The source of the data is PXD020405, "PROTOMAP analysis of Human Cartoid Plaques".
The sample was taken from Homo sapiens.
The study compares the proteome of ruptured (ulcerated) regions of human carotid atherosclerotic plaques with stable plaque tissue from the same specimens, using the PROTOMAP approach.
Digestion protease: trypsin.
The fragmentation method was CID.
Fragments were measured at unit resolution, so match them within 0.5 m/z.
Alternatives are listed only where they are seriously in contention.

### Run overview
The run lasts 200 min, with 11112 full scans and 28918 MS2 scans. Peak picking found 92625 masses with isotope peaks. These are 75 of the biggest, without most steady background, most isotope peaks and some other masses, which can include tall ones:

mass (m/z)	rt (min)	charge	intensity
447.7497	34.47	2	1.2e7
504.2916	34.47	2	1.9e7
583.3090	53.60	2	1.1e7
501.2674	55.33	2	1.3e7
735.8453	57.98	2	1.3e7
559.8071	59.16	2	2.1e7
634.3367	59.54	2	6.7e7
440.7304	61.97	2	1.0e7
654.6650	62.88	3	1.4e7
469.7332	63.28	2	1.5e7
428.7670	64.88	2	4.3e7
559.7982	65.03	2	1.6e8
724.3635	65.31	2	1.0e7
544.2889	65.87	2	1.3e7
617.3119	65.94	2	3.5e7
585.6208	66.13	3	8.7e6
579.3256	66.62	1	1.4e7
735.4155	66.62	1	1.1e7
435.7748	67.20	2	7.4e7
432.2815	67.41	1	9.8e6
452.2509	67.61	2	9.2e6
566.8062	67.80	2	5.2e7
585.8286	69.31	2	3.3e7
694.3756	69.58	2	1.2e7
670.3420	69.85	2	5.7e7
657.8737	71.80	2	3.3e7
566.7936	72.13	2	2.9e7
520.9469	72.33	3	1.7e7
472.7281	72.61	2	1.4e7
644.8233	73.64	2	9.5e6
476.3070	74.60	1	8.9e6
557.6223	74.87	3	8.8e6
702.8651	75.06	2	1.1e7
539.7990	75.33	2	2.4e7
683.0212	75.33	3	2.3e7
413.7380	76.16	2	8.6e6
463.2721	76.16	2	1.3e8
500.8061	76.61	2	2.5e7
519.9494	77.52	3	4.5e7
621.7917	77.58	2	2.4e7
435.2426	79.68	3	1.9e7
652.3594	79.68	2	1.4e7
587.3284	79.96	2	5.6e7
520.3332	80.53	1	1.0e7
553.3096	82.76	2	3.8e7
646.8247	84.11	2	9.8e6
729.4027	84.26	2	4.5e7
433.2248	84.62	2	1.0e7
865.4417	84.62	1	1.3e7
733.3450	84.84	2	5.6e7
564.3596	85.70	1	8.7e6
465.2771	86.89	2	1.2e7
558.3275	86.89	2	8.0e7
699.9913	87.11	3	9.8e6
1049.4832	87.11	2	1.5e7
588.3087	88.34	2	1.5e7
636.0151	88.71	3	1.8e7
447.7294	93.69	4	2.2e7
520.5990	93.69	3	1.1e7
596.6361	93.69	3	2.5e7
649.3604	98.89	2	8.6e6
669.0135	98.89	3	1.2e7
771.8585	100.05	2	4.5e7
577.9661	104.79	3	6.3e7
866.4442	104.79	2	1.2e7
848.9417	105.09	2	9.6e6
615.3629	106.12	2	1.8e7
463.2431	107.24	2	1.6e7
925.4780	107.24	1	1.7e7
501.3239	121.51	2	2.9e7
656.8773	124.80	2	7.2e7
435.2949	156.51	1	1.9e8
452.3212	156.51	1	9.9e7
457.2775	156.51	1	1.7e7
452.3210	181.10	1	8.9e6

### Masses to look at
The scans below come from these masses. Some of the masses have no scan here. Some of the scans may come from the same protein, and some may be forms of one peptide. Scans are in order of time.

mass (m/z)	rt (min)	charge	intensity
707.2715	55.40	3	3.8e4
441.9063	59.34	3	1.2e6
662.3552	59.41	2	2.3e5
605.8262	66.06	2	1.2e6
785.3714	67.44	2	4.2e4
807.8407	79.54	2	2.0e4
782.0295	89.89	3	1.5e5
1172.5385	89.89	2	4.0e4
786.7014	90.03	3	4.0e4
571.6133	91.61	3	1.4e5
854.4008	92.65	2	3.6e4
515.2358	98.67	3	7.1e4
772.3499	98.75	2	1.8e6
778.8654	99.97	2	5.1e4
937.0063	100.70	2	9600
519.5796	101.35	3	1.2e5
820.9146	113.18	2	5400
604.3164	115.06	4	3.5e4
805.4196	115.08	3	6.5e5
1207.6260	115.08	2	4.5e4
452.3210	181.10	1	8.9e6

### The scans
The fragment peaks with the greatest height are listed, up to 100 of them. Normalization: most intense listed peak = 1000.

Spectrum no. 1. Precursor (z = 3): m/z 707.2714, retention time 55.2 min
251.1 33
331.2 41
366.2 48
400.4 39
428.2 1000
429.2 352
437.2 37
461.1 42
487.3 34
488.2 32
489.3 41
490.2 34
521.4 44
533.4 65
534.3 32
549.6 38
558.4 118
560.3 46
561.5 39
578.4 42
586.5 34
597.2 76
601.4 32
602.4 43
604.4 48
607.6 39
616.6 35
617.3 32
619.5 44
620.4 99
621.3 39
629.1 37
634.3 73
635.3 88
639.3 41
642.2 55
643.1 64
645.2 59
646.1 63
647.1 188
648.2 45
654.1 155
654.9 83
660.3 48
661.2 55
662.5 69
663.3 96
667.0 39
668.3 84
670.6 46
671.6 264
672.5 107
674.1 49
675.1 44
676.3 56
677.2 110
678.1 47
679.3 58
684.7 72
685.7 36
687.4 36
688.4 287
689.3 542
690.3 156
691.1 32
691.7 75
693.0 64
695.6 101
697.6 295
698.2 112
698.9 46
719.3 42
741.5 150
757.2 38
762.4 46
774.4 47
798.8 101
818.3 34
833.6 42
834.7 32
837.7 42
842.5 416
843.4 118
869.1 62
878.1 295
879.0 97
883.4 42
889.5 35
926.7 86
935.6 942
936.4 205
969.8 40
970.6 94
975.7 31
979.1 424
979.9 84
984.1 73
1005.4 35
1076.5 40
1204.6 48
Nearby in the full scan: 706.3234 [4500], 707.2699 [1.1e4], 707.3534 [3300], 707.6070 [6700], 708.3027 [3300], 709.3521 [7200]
Proposed sequence: YSDASDC[+57.0215]HGEDSQAFC[+57.0215]E[+14.0157]K
Reliability: 80%
Other contenders: YSDASDC[+57.0215]HGEDSQAFC[+57.0215]EK[+14.0157] [5%]
Too few site-determining ions to place the modification firmly.
Protein: Alpha-2-macroglobulin (A2M, P01023)
Assignments (first sequence): 597.2 = y4, 668.3 = y5, 883.4 = y7, 741.5 = y12^2, 798.8 = y13^2, 842.5 = y14^2, 878.1 = y15^2, 935.6 = y16^2, 979.1 = y17^2, 251.1 = b2, 366.2 = b3, 437.2 = b4, 639.3 = b6

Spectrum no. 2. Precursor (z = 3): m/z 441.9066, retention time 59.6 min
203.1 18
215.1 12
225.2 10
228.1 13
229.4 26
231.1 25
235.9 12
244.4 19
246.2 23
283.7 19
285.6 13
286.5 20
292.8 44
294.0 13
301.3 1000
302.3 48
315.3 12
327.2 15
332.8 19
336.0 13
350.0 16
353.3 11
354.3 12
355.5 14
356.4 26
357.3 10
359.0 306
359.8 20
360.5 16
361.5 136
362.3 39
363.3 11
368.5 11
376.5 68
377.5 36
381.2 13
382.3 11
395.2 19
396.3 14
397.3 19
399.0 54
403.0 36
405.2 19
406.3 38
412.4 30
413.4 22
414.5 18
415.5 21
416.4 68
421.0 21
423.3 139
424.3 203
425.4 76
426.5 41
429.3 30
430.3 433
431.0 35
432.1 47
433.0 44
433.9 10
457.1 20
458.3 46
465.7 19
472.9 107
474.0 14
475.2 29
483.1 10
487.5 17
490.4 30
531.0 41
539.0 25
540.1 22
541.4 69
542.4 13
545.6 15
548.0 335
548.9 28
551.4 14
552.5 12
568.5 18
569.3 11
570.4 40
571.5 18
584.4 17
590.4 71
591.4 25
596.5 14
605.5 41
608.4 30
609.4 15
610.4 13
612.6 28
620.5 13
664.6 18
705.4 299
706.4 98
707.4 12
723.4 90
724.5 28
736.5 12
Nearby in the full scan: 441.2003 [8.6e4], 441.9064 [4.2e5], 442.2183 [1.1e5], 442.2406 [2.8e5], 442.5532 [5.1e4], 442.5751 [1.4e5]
Proposed sequence: ELHLDN[+0.9840]NKLAR
Reliability: 85%
Other contenders: ELHLDNN[+0.9840]KLAR [10%]
Too few site-determining ions to place the modification firmly.
Protein: Biglycan (BGN, P21810)
Assignments (first sequence): 246.2 = y2, 301.3 = y5^2, 359.0 = y6^2, 472.9 = y8^2, 361.5 = y9^3, 608.4 = b5, 723.4 = b6, 705.4 = b6-H2O, 609.4 = b5+i, 706.4 = b6-H2O+i, 724.5 = b6+i

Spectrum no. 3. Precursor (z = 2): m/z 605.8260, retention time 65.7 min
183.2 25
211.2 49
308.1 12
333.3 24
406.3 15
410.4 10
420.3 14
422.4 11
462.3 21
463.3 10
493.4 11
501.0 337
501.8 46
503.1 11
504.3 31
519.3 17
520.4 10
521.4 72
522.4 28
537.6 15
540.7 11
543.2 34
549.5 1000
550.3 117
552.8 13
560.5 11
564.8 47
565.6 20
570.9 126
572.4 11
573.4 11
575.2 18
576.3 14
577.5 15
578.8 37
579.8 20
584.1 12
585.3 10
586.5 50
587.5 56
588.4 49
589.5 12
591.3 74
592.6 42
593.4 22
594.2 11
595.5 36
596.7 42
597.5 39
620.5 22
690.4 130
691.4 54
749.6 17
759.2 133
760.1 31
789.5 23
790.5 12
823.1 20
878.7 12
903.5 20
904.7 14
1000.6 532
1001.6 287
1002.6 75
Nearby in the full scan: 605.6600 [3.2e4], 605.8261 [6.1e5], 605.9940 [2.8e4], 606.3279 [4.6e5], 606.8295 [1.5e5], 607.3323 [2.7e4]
Proposed sequence: LPPNVVEESAR
Reliability: 99%
Other contenders: n/a
Protein: Alpha-2-macroglobulin (A2M, P01023)
Assignments: 333.3 = y3, 462.3 = y4, 591.3 = y5, 690.4 = y6, 789.5 = y7, 903.5 = y8, 1000.6 = y9, 501.0 = y9^2, 549.5 = y10^2, 211.2 = b2, 521.4 = b5, 620.5 = b6, 504.3 = b5-NH3, 183.2 = a2, 522.4 = b5+i, 691.4 = y6+i, 790.5 = y7+i, 904.7 = y8+i, 1001.6 = y9+i

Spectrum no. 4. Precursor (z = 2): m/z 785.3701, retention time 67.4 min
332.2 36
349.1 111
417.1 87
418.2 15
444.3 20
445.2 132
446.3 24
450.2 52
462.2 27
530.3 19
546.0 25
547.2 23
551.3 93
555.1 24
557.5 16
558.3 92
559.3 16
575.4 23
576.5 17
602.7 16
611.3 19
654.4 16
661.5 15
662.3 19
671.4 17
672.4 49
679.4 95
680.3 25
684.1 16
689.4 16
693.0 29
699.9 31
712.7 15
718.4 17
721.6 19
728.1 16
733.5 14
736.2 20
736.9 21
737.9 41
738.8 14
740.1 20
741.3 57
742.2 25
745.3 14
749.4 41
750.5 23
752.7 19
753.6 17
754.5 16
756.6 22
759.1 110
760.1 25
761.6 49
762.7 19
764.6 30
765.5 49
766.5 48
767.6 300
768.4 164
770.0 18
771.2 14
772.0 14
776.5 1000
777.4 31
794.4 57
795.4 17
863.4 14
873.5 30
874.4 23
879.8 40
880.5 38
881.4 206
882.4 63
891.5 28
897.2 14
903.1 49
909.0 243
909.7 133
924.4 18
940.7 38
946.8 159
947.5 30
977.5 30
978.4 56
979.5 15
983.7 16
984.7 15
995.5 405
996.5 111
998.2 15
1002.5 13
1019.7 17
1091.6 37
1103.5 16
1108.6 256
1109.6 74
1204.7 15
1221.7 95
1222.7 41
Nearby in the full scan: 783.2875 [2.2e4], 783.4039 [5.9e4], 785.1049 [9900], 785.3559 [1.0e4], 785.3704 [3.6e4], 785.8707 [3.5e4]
Proposed sequence: QGYILNSDQTTC[+71.0371]R
Reliability: 70%
Other contenders: n/a
Protein: Matrilin-2 (MATN2, O00339), if the peptide is right
Assignments: 450.2 = y3, 551.3 = y4, 679.4 = y5, 794.4 = y6, 881.4 = y7, 995.5 = y8, 1108.6 = y9, 1221.7 = y10, 693.0 = y11^2, 462.2 = b4, 575.4 = b5, 891.5 = b8, 977.5 = y8-H2O, 978.4 = y8-NH3, 1091.6 = y9-NH3, 444.3 = b4-H2O, 445.2 = b4-NH3, 558.3 = b5-NH3, 672.4 = b6-NH3, 873.5 = b8-H2O, 349.1 = y2 or b3, 776.5 = precursor-H2O^2, 446.3 = b4-NH3+i, 559.3 = b5-NH3+i, 680.3 = y5+i, 795.4 = y6+i, 882.4 = y7+i, 979.5 = y8-NH3+i, 996.5 = y8+i, 1109.6 = y9+i, 1222.7 = y10+i

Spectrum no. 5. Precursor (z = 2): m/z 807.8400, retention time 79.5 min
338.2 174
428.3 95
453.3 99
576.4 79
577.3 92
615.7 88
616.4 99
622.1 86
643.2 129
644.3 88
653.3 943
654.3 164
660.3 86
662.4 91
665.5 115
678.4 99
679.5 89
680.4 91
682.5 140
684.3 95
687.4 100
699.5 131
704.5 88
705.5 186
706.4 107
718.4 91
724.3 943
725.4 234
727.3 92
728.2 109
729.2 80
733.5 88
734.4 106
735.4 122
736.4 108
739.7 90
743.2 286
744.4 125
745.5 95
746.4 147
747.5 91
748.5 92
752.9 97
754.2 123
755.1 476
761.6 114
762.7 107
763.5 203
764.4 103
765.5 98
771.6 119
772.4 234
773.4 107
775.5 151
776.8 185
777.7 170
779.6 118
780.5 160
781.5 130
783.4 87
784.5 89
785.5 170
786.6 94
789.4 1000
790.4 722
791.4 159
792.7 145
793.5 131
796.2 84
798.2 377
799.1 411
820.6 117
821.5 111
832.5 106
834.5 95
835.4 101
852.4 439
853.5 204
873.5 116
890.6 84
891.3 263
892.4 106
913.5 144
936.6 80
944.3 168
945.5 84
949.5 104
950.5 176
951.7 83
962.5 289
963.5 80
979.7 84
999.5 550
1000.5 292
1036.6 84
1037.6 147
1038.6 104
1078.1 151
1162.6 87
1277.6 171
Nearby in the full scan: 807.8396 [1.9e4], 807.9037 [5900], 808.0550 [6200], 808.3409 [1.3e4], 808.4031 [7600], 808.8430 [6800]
Proposed sequence: YSSDYFQAP[+15.9949]SDYR
Reliability: 70%
Other contenders: n/a
Protein: Galectin-3-binding protein (LGALS3BP, Q08380), if the peptide is right
Assignments: 653.3 = y5, 724.3 = y6, 852.4 = y7, 999.5 = y8, 1162.6 = y9, 891.3 = b7, 962.5 = b8, 338.2 = y2 or b3, 453.3 = y3 or b4, 1277.6 = y10 or b11, 799.1 = precursor-H2O^2, 654.3 = y5+i, 725.4 = y6+i, 853.5 = y7+i, 892.4 = b7+i, 963.5 = b8+i, 1000.5 = y8+i

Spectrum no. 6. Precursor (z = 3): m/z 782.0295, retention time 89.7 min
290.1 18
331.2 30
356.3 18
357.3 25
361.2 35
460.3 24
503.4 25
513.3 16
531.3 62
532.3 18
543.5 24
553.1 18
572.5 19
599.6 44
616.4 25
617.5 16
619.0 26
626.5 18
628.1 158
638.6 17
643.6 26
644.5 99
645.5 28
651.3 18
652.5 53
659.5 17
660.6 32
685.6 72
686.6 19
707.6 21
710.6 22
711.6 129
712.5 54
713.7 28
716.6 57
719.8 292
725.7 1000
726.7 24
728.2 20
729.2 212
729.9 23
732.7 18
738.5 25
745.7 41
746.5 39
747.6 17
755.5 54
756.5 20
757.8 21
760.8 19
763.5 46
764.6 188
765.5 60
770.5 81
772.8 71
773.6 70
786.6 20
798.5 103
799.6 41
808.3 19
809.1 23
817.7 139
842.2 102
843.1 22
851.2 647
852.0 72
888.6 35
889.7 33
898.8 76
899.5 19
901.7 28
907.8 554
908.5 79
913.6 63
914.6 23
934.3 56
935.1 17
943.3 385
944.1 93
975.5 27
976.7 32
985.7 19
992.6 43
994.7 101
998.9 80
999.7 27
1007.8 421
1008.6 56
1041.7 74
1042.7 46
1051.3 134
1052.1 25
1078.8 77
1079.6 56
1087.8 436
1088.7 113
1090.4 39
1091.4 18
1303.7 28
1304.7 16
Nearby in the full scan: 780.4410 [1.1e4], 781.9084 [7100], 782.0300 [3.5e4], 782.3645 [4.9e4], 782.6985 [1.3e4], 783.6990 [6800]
Proposed sequence: GIC[+57.0215]EALEDSDGRQDSPAGELPK
Reliability: 99%
Other contenders: n/a
Protein: Matrilin-2 (MATN2, O00339)
Assignments: 357.3 = y3, 543.5 = y5, 711.6 = y7, 798.5 = y8, 913.6 = y9, 1041.7 = y10, 628.1 = y12^2, 685.6 = y13^2, 729.2 = y14^2, 786.6 = y15^2, 851.2 = y16^2, 907.8 = y17^2, 943.3 = y18^2, 1007.8 = y19^2, 1087.8 = y20^2, 725.7 = y20^3, 331.2 = b3, 460.3 = b4, 531.3 = b5, 644.5 = b6, 888.6 = b8, 975.5 = b9, 1303.7 = b12, 652.5 = b12^2, 716.6 = b13^2, 817.7 = b15^2, 901.7 = b17^2, 994.7 = b19^2, 1051.3 = b20^2, 842.2 = y16-H2O^2, 998.9 = y19-H2O^2, 755.5 = b7-H2O, 532.3 = b5+i, 645.5 = b6+i, 712.5 = y7+i, 756.5 = b7-H2O+i, 799.6 = y8+i, 914.6 = y9+i, 1042.7 = y10+i, 1304.7 = b12+i

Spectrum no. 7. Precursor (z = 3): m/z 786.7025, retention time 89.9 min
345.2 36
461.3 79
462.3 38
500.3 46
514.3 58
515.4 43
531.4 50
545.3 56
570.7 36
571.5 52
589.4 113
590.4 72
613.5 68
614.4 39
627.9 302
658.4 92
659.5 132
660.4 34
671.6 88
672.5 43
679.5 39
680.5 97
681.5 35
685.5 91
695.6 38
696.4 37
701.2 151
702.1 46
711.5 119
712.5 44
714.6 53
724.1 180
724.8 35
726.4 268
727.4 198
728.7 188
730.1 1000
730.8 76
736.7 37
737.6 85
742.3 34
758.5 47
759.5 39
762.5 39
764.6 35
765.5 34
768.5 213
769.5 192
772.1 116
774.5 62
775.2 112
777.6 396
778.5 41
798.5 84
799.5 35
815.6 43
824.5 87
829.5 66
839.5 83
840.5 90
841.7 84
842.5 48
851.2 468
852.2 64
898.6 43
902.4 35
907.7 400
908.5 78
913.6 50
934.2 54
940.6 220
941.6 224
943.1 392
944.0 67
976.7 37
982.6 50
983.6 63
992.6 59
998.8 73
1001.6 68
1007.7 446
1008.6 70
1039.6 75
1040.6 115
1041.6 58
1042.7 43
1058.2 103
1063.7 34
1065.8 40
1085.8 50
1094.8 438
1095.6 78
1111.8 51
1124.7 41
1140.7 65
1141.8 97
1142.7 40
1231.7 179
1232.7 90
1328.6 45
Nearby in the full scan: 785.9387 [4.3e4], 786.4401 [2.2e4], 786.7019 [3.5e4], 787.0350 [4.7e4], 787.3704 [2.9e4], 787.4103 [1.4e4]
Compared with scan 6, the neutral mass is about 14.02 Da heavier. Recurring here: that scan's y8, y12^2, y13^2, y14^2, y16^2, y17^2, y18^2 and y19^2. Shifted by that mass, divided by the ion's charge: that scan's b3 to 345.2, b5 to 545.3, b6 to 658.4, b8 to 902.4, b12^2 to 659.5.
Proposed sequence: GIC[+71.0371]EALEDSDGRQDSPAGELPK
Reliability: 90%
Other contenders: n/a
Protein: Matrilin-2 (MATN2, O00339)
Assignments: 711.5 = y7, 798.5 = y8, 627.9 = y12^2, 685.5 = y13^2, 728.7 = y14^2, 851.2 = y16^2, 907.7 = y17^2, 943.1 = y18^2, 1007.7 = y19^2, 1094.8 = y20^2, 730.1 = y20^3, 345.2 = b3, 545.3 = b5, 658.4 = b6, 902.4 = b8, 659.5 = b12^2, 824.5 = b15^2, 1058.2 = b20^2, 777.6 = y15-H2O^2, 712.5 = y7+i, 799.5 = y8+i

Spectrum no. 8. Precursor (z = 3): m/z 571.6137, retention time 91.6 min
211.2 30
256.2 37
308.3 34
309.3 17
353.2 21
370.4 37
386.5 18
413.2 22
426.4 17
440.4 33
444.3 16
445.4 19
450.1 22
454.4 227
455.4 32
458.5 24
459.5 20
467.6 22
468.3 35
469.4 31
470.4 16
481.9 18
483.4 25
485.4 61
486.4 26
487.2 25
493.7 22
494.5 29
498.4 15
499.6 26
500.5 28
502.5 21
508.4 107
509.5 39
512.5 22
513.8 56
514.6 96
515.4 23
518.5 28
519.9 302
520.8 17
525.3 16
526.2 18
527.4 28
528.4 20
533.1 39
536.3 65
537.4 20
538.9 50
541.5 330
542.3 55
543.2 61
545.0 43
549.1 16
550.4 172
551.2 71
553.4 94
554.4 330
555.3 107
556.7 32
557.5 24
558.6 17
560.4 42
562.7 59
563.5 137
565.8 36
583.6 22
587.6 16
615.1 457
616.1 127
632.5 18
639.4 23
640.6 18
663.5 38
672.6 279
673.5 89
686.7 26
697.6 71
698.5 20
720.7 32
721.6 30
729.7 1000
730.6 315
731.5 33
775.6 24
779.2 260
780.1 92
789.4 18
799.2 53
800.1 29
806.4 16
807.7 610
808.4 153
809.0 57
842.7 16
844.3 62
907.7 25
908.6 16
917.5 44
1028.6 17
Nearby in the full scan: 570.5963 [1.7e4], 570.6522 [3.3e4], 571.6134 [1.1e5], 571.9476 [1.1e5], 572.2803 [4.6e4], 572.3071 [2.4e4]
Proposed sequence: VGVNDFC[+71.0371]PM[+15.9949]GFGVKR
Reliability: 80%
Other contenders: VGVNDFC[+71.0371]P[+15.9949]MGFGVKR [10%]
Too few site-determining ions to place the modification firmly.
Protein: Biglycan (BGN, P21810)
Assignments (first sequence): 454.4 = y8^2, 541.5 = y9^2, 615.1 = y10^2, 672.6 = y11^2, 729.7 = y12^2, 779.2 = y13^2, 519.9 = y13^3, 807.7 = y14^2, 256.2 = b3, 485.4 = b5, 554.4 = b10^2, 486.4 = b5+i

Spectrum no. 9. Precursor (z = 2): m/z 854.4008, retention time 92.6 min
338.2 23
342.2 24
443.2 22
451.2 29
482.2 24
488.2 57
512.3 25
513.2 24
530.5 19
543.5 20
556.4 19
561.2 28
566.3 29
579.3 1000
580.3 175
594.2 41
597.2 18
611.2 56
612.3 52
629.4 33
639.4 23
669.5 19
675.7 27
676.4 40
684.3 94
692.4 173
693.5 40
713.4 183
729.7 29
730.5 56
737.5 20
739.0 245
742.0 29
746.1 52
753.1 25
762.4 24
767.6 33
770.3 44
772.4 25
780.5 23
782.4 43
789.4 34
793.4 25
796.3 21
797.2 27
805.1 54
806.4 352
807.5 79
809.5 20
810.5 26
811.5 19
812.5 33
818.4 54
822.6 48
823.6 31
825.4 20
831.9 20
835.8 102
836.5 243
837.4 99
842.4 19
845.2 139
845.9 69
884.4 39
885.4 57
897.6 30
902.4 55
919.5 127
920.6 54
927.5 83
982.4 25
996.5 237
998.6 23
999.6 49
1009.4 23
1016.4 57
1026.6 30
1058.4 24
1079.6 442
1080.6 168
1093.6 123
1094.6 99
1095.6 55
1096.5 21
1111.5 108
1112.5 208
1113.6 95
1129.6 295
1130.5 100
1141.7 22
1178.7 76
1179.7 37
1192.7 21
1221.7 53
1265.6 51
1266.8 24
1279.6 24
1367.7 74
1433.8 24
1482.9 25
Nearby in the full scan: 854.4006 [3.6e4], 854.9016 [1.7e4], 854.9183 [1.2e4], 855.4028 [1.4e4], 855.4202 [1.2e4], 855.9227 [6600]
Proposed sequence: C[+71.0371]GPNSVC[+57.0215]INLPGSYR
Reliability: 90%
Other contenders: n/a
Protein: Nidogen-2 (NID2, Q14112)
Assignments: 338.2 = y2, 482.2 = y4, 579.3 = y5, 692.4 = y6, 806.4 = y7, 919.5 = y8, 1079.6 = y9, 1178.7 = y10, 739.0 = y13^2, 443.2 = b4, 629.4 = b6, 902.4 = b8, 1016.4 = b9, 1129.6 = b10, 512.3 = b5-H2O, 611.2 = b6-H2O, 772.4 = b7-NH3, 884.4 = b8-H2O, 885.4 = b8-NH3, 1111.5 = b10-H2O, 1112.5 = b10-NH3, 845.2 = precursor-H2O^2, 580.3 = y5+i, 693.5 = y6+i, 807.5 = y7+i, 920.6 = y8+i, 1080.6 = y9+i, 1113.6 = b10-NH3+i, 1130.5 = b10+i, 1179.7 = y10+i

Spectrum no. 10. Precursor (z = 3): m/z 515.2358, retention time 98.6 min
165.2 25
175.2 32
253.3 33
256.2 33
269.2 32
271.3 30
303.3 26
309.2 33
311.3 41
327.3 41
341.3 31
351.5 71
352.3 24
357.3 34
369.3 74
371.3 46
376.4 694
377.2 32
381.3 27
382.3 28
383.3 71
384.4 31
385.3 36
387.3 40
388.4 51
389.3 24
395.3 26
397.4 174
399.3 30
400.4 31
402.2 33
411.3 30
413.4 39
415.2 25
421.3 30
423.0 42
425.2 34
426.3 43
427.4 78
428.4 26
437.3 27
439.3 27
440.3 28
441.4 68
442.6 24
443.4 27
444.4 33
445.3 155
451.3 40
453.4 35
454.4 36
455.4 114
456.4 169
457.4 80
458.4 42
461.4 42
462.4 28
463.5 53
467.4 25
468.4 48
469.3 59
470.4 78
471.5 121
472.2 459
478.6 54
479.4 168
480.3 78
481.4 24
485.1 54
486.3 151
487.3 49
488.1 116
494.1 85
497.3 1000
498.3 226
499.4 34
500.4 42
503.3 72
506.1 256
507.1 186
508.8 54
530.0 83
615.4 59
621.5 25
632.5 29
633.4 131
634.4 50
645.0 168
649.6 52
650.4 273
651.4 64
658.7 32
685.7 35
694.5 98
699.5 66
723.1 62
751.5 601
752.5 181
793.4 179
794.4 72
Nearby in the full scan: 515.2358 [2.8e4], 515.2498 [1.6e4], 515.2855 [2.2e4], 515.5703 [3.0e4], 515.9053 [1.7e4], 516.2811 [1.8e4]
Proposed sequence: VGVN[+0.9840]DFC[+57.0215]PM[+15.9949]GFGVK
Reliability: 90%
Other contenders: VGVN[+0.9840]DFC[+57.0215]P[+15.9949]MGFGVK [10%]
Too few site-determining ions to place the modification firmly.
Protein: Biglycan (BGN, P21810)
Assignments (first sequence): 303.3 = y3, 751.5 = y7, 376.4 = y7^2, 456.4 = y8^2, 530.0 = y9^2, 645.0 = y11^2, 694.5 = y12^2, 256.2 = b3, 371.3 = b4, 486.3 = b5, 633.4 = b6, 793.4 = b7, 397.4 = b7^2, 487.3 = b5+i, 634.4 = b6+i, 752.5 = y7+i, 794.4 = b7+i

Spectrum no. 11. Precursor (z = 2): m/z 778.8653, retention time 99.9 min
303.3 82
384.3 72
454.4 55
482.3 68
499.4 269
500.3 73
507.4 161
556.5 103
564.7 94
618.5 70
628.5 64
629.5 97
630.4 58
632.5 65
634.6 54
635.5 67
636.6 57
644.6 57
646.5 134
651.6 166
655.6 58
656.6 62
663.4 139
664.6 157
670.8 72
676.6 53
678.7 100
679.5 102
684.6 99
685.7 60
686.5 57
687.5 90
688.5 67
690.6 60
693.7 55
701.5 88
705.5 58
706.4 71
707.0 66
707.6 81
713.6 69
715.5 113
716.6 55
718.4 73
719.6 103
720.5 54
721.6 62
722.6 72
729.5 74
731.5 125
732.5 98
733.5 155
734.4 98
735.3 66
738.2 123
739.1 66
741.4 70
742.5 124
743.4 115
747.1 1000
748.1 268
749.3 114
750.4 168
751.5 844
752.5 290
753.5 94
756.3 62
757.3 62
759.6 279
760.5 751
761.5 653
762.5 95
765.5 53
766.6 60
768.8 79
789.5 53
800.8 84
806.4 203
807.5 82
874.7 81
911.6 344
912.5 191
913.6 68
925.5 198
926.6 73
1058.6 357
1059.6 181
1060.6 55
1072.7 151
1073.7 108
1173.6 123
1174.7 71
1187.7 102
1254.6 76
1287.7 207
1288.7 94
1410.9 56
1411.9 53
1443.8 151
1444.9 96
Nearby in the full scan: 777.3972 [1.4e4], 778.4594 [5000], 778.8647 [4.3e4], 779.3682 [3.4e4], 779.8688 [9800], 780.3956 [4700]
Proposed sequence: no confident match

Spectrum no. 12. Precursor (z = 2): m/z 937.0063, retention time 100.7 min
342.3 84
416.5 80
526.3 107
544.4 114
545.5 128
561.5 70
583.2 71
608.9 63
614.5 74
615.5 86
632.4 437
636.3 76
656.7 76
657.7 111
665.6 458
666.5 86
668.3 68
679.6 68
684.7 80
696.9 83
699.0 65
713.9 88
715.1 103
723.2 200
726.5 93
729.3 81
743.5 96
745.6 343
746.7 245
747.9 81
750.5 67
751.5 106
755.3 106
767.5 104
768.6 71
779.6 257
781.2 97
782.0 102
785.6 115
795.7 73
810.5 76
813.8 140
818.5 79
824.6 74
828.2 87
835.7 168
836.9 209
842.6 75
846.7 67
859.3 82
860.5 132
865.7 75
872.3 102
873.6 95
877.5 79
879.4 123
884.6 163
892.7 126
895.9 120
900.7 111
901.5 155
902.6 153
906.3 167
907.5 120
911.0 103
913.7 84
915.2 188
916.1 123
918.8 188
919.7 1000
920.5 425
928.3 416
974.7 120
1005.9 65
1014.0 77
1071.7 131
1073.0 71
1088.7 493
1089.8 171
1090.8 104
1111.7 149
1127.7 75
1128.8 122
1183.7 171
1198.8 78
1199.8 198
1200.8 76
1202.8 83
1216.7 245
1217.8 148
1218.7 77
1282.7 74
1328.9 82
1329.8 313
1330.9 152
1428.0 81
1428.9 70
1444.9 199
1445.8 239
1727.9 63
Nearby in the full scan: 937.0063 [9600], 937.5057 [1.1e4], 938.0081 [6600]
Proposed sequence: TTLLDLQNNDISELRK
Reliability: 99%
Other contenders: n/a
Protein: Biglycan (BGN, P21810)
Assignments: 416.5 = y3, 545.5 = y4, 632.4 = y5, 745.6 = y6, 860.5 = y7, 974.7 = y8, 1088.7 = y9, 1216.7 = y10, 608.9 = y10^2, 1329.8 = y11, 665.6 = y11^2, 1444.9 = y12, 723.2 = y12^2, 779.6 = y13^2, 544.4 = b5, 785.6 = b7, 1128.8 = b10, 1328.9 = b12, 614.5 = y5-H2O, 615.5 = y5-NH3, 842.6 = y7-H2O, 1198.8 = y10-H2O, 656.7 = y11-H2O^2, 526.3 = b5-H2O, 1111.7 = b10-NH3, 928.3 = precursor-H2O^2, 1089.8 = y9+i, 1217.8 = y10+i, 1330.9 = y11+i

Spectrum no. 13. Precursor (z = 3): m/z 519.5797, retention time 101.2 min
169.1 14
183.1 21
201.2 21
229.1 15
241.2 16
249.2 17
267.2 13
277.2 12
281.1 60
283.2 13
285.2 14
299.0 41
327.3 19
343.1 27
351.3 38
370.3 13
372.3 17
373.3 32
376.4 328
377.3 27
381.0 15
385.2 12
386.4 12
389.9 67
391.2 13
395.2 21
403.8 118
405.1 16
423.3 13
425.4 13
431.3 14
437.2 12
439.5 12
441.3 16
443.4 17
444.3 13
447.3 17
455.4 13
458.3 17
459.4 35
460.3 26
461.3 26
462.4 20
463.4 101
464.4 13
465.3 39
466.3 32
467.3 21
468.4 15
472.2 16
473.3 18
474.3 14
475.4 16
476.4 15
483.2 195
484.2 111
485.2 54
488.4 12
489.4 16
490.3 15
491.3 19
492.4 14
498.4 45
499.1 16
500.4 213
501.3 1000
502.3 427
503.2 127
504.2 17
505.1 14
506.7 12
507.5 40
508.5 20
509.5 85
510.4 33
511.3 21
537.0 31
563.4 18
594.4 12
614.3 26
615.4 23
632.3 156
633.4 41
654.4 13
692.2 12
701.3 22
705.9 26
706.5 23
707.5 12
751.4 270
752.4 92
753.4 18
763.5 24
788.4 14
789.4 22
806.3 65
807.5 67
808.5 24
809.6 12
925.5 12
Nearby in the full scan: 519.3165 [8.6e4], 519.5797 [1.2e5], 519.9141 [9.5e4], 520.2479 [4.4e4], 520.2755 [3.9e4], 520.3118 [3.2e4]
Against scan 10, the neutral mass is about 13.03 Da heavier. Recurring here: scan 10's y7 and y7^2. Shifted by that mass, divided by the ion's charge: that scan's b7 to 806.3, b7^2 to 403.8, y8^2 to 463.4.
Proposed sequence: VGVNDFC[+71.0371]PM[+15.9949]GFGVK
Reliability: 80%
Other contenders: VGVNDFC[+71.0371]P[+15.9949]MGFGVK [5%]
Too few site-determining ions to place the modification firmly.
Protein: Biglycan (BGN, P21810)
Assignments (first sequence): 751.4 = y7, 376.4 = y7^2, 463.4 = y8^2, 537.0 = y9^2, 632.3 = b6, 806.3 = b7, 403.8 = b7^2, 705.9 = b13^2, 614.3 = b6-H2O, 633.4 = b6+i, 752.4 = y7+i

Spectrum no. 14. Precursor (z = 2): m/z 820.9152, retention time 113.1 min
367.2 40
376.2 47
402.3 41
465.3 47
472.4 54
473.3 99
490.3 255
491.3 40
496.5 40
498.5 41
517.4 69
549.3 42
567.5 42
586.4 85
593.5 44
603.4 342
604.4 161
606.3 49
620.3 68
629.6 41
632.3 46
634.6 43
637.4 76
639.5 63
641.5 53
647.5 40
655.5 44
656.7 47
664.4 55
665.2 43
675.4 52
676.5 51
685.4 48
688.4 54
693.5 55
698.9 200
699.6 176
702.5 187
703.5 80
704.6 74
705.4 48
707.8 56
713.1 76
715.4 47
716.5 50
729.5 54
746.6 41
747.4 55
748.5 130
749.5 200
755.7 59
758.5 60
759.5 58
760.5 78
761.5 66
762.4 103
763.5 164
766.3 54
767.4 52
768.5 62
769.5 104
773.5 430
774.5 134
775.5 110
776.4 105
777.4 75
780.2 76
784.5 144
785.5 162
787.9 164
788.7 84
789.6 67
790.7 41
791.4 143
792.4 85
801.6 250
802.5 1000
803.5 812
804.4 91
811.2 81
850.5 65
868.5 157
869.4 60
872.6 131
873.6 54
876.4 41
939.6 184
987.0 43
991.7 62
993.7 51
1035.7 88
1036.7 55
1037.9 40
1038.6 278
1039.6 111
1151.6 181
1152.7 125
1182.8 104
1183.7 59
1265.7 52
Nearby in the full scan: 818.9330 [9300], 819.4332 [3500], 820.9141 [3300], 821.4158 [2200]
Proposed sequence: TDLEM[+15.9949]YVAVLNTQK
Reliability: 99%
Other contenders: n/a
Protein: Rab GTPase-binding effector protein 1 (RABEP1, Q15276)
Assignments: 376.2 = y3, 490.3 = y4, 603.4 = y5, 702.5 = y6, 773.5 = y7, 872.6 = y8, 1035.7 = y9, 606.3 = b5, 868.5 = b7, 939.6 = b8, 1038.6 = b9, 1151.6 = b10, 1265.7 = b11, 472.4 = y4-H2O, 473.3 = y4-NH3, 586.4 = y5-NH3, 685.4 = y6-NH3, 850.5 = b7-H2O, 491.3 = y4+i, 604.4 = y5+i, 703.5 = y6+i, 774.5 = y7+i, 869.4 = b7+i, 873.6 = y8+i, 1036.7 = y9+i, 1039.6 = b9+i, 1152.7 = b10+i

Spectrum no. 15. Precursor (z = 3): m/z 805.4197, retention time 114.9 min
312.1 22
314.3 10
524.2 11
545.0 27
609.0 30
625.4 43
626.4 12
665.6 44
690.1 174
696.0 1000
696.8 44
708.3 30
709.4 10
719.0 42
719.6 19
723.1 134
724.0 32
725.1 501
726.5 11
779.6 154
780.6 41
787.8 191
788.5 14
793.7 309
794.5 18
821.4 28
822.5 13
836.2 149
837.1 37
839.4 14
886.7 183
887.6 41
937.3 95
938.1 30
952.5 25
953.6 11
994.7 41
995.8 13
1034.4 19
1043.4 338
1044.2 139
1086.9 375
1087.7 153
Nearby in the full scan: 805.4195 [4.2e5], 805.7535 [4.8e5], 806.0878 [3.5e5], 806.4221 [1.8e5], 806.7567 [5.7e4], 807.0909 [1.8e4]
Compared with scan 12, the neutral mass is about 541.24 Da heavier. Shared peaks include scan 12's y10^2, y11^2, y12^2 and y13^2.
Proposed sequence: EISPDTTLLDLQNNDISELRK
Reliability: 99%
Other contenders: n/a
Protein: Biglycan (BGN, P21810)
Assignments: 545.0 = y9^2, 609.0 = y10^2, 665.6 = y11^2, 723.1 = y12^2, 779.6 = y13^2, 836.2 = y14^2, 886.7 = y15^2, 937.3 = y16^2, 994.7 = y17^2, 1043.4 = y18^2, 696.0 = y18^3, 1086.9 = y19^2, 725.1 = y19^3, 312.1 = b3-H2O, 952.5 = b9-H2O, 690.1 = y18-H2O^3 or y18-NH3^3, 953.6 = b9-H2O+i

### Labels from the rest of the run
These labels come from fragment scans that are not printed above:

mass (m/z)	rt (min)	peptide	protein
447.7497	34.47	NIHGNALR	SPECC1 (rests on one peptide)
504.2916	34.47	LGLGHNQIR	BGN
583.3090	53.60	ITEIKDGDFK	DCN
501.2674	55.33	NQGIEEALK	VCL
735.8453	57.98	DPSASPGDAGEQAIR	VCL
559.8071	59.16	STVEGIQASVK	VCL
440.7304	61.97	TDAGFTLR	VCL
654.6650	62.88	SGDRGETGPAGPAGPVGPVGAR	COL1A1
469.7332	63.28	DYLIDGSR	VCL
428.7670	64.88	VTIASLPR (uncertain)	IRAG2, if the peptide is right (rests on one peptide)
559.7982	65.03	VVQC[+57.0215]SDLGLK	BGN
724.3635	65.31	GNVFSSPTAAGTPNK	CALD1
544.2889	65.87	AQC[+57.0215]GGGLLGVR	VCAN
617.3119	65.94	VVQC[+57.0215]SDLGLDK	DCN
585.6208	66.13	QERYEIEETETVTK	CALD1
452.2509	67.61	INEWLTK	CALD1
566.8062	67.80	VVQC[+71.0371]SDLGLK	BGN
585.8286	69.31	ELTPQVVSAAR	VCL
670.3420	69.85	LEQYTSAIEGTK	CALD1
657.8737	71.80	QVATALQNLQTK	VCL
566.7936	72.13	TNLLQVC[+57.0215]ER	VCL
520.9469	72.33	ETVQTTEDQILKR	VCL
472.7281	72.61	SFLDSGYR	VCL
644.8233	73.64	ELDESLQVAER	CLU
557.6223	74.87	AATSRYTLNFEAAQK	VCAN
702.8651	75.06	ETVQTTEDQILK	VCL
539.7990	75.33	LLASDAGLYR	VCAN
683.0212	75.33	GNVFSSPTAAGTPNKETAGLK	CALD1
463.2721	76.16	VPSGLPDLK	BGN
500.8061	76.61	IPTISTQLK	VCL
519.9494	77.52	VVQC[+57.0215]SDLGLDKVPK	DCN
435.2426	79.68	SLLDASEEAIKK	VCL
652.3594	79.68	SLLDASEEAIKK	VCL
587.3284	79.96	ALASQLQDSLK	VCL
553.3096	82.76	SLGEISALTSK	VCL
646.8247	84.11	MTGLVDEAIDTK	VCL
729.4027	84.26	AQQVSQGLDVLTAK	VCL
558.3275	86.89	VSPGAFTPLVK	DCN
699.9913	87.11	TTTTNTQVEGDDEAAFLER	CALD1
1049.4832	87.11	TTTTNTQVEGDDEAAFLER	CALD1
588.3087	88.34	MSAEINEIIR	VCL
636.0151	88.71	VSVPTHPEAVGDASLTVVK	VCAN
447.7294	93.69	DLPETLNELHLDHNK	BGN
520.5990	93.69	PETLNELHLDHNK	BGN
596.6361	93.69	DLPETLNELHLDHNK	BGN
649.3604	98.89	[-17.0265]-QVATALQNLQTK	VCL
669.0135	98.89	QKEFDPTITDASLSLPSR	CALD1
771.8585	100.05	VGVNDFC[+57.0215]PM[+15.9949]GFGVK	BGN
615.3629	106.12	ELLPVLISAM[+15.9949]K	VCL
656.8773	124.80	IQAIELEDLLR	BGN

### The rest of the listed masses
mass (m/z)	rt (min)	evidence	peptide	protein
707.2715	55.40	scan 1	YSDASDC[+57.0215]HGEDSQAFC[+57.0215]E[+14.0157]K (site uncertain)	A2M
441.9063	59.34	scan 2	ELHLDN[+0.9840]NKLAR (site uncertain)	BGN
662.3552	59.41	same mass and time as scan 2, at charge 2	ELHLDN[+0.9840]NKLAR (site uncertain)	BGN
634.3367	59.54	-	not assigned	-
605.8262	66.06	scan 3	LPPNVVEESAR	A2M
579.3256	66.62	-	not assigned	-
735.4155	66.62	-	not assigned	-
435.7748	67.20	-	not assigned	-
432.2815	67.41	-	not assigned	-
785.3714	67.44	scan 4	QGYILNSDQTTC[+71.0371]R (uncertain)	MATN2, if the peptide is right
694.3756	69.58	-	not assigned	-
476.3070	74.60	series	probably a PEG-type polymer or detergent, in a series 44.026 Da apart in neutral mass	-
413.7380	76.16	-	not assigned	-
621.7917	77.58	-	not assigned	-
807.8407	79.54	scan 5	YSSDYFQAP[+15.9949]SDYR (uncertain)	LGALS3BP, if the peptide is right
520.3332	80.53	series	probably a PEG-type polymer or detergent, in a series 44.026 Da apart in neutral mass	-
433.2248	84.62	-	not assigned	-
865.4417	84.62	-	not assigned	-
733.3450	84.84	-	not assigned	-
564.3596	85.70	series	probably a PEG-type polymer or detergent, in a series 44.026 Da apart in neutral mass	-
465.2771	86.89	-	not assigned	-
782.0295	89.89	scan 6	GIC[+57.0215]EALEDSDGRQDSPAGELPK	MATN2
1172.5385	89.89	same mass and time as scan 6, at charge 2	GIC[+57.0215]EALEDSDGRQDSPAGELPK	MATN2
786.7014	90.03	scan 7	GIC[+71.0371]EALEDSDGRQDSPAGELPK	MATN2
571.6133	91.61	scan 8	VGVNDFC[+71.0371]PM[+15.9949]GFGVKR (site uncertain)	BGN
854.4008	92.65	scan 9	C[+71.0371]GPNSVC[+57.0215]INLPGSYR	NID2
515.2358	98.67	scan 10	VGVN[+0.9840]DFC[+57.0215]PM[+15.9949]GFGVK (site uncertain)	BGN
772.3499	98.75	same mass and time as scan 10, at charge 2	VGVN[+0.9840]DFC[+57.0215]PM[+15.9949]GFGVK (site uncertain)	BGN
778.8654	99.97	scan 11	not assigned	-
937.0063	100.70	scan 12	TTLLDLQNNDISELRK	BGN
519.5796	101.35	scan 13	VGVNDFC[+71.0371]PM[+15.9949]GFGVK (site uncertain)	BGN
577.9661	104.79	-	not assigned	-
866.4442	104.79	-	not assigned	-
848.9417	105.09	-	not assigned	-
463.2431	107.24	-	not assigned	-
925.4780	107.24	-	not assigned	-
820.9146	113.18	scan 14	TDLEM[+15.9949]YVAVLNTQK	RABEP1
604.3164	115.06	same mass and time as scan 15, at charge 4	EISPDTTLLDLQNNDISELRK	BGN
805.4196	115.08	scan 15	EISPDTTLLDLQNNDISELRK	BGN
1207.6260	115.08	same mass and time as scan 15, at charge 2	EISPDTTLLDLQNNDISELRK	BGN
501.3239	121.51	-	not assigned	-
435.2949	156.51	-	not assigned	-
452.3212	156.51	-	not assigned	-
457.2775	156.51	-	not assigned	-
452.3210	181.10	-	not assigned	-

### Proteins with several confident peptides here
- Scans 1 and 3: 2 peptides of Alpha-2-macroglobulin (A2M, P01023). These scans cover residues 272-289 and 935-945 of its 1474 residues.
- Scans 2, 8, 10, 12, 13 and 15: 5 peptides of Biglycan (BGN, P21810). These scans cover residues 87-107, 281-291 and 315-329 of its 368 residues.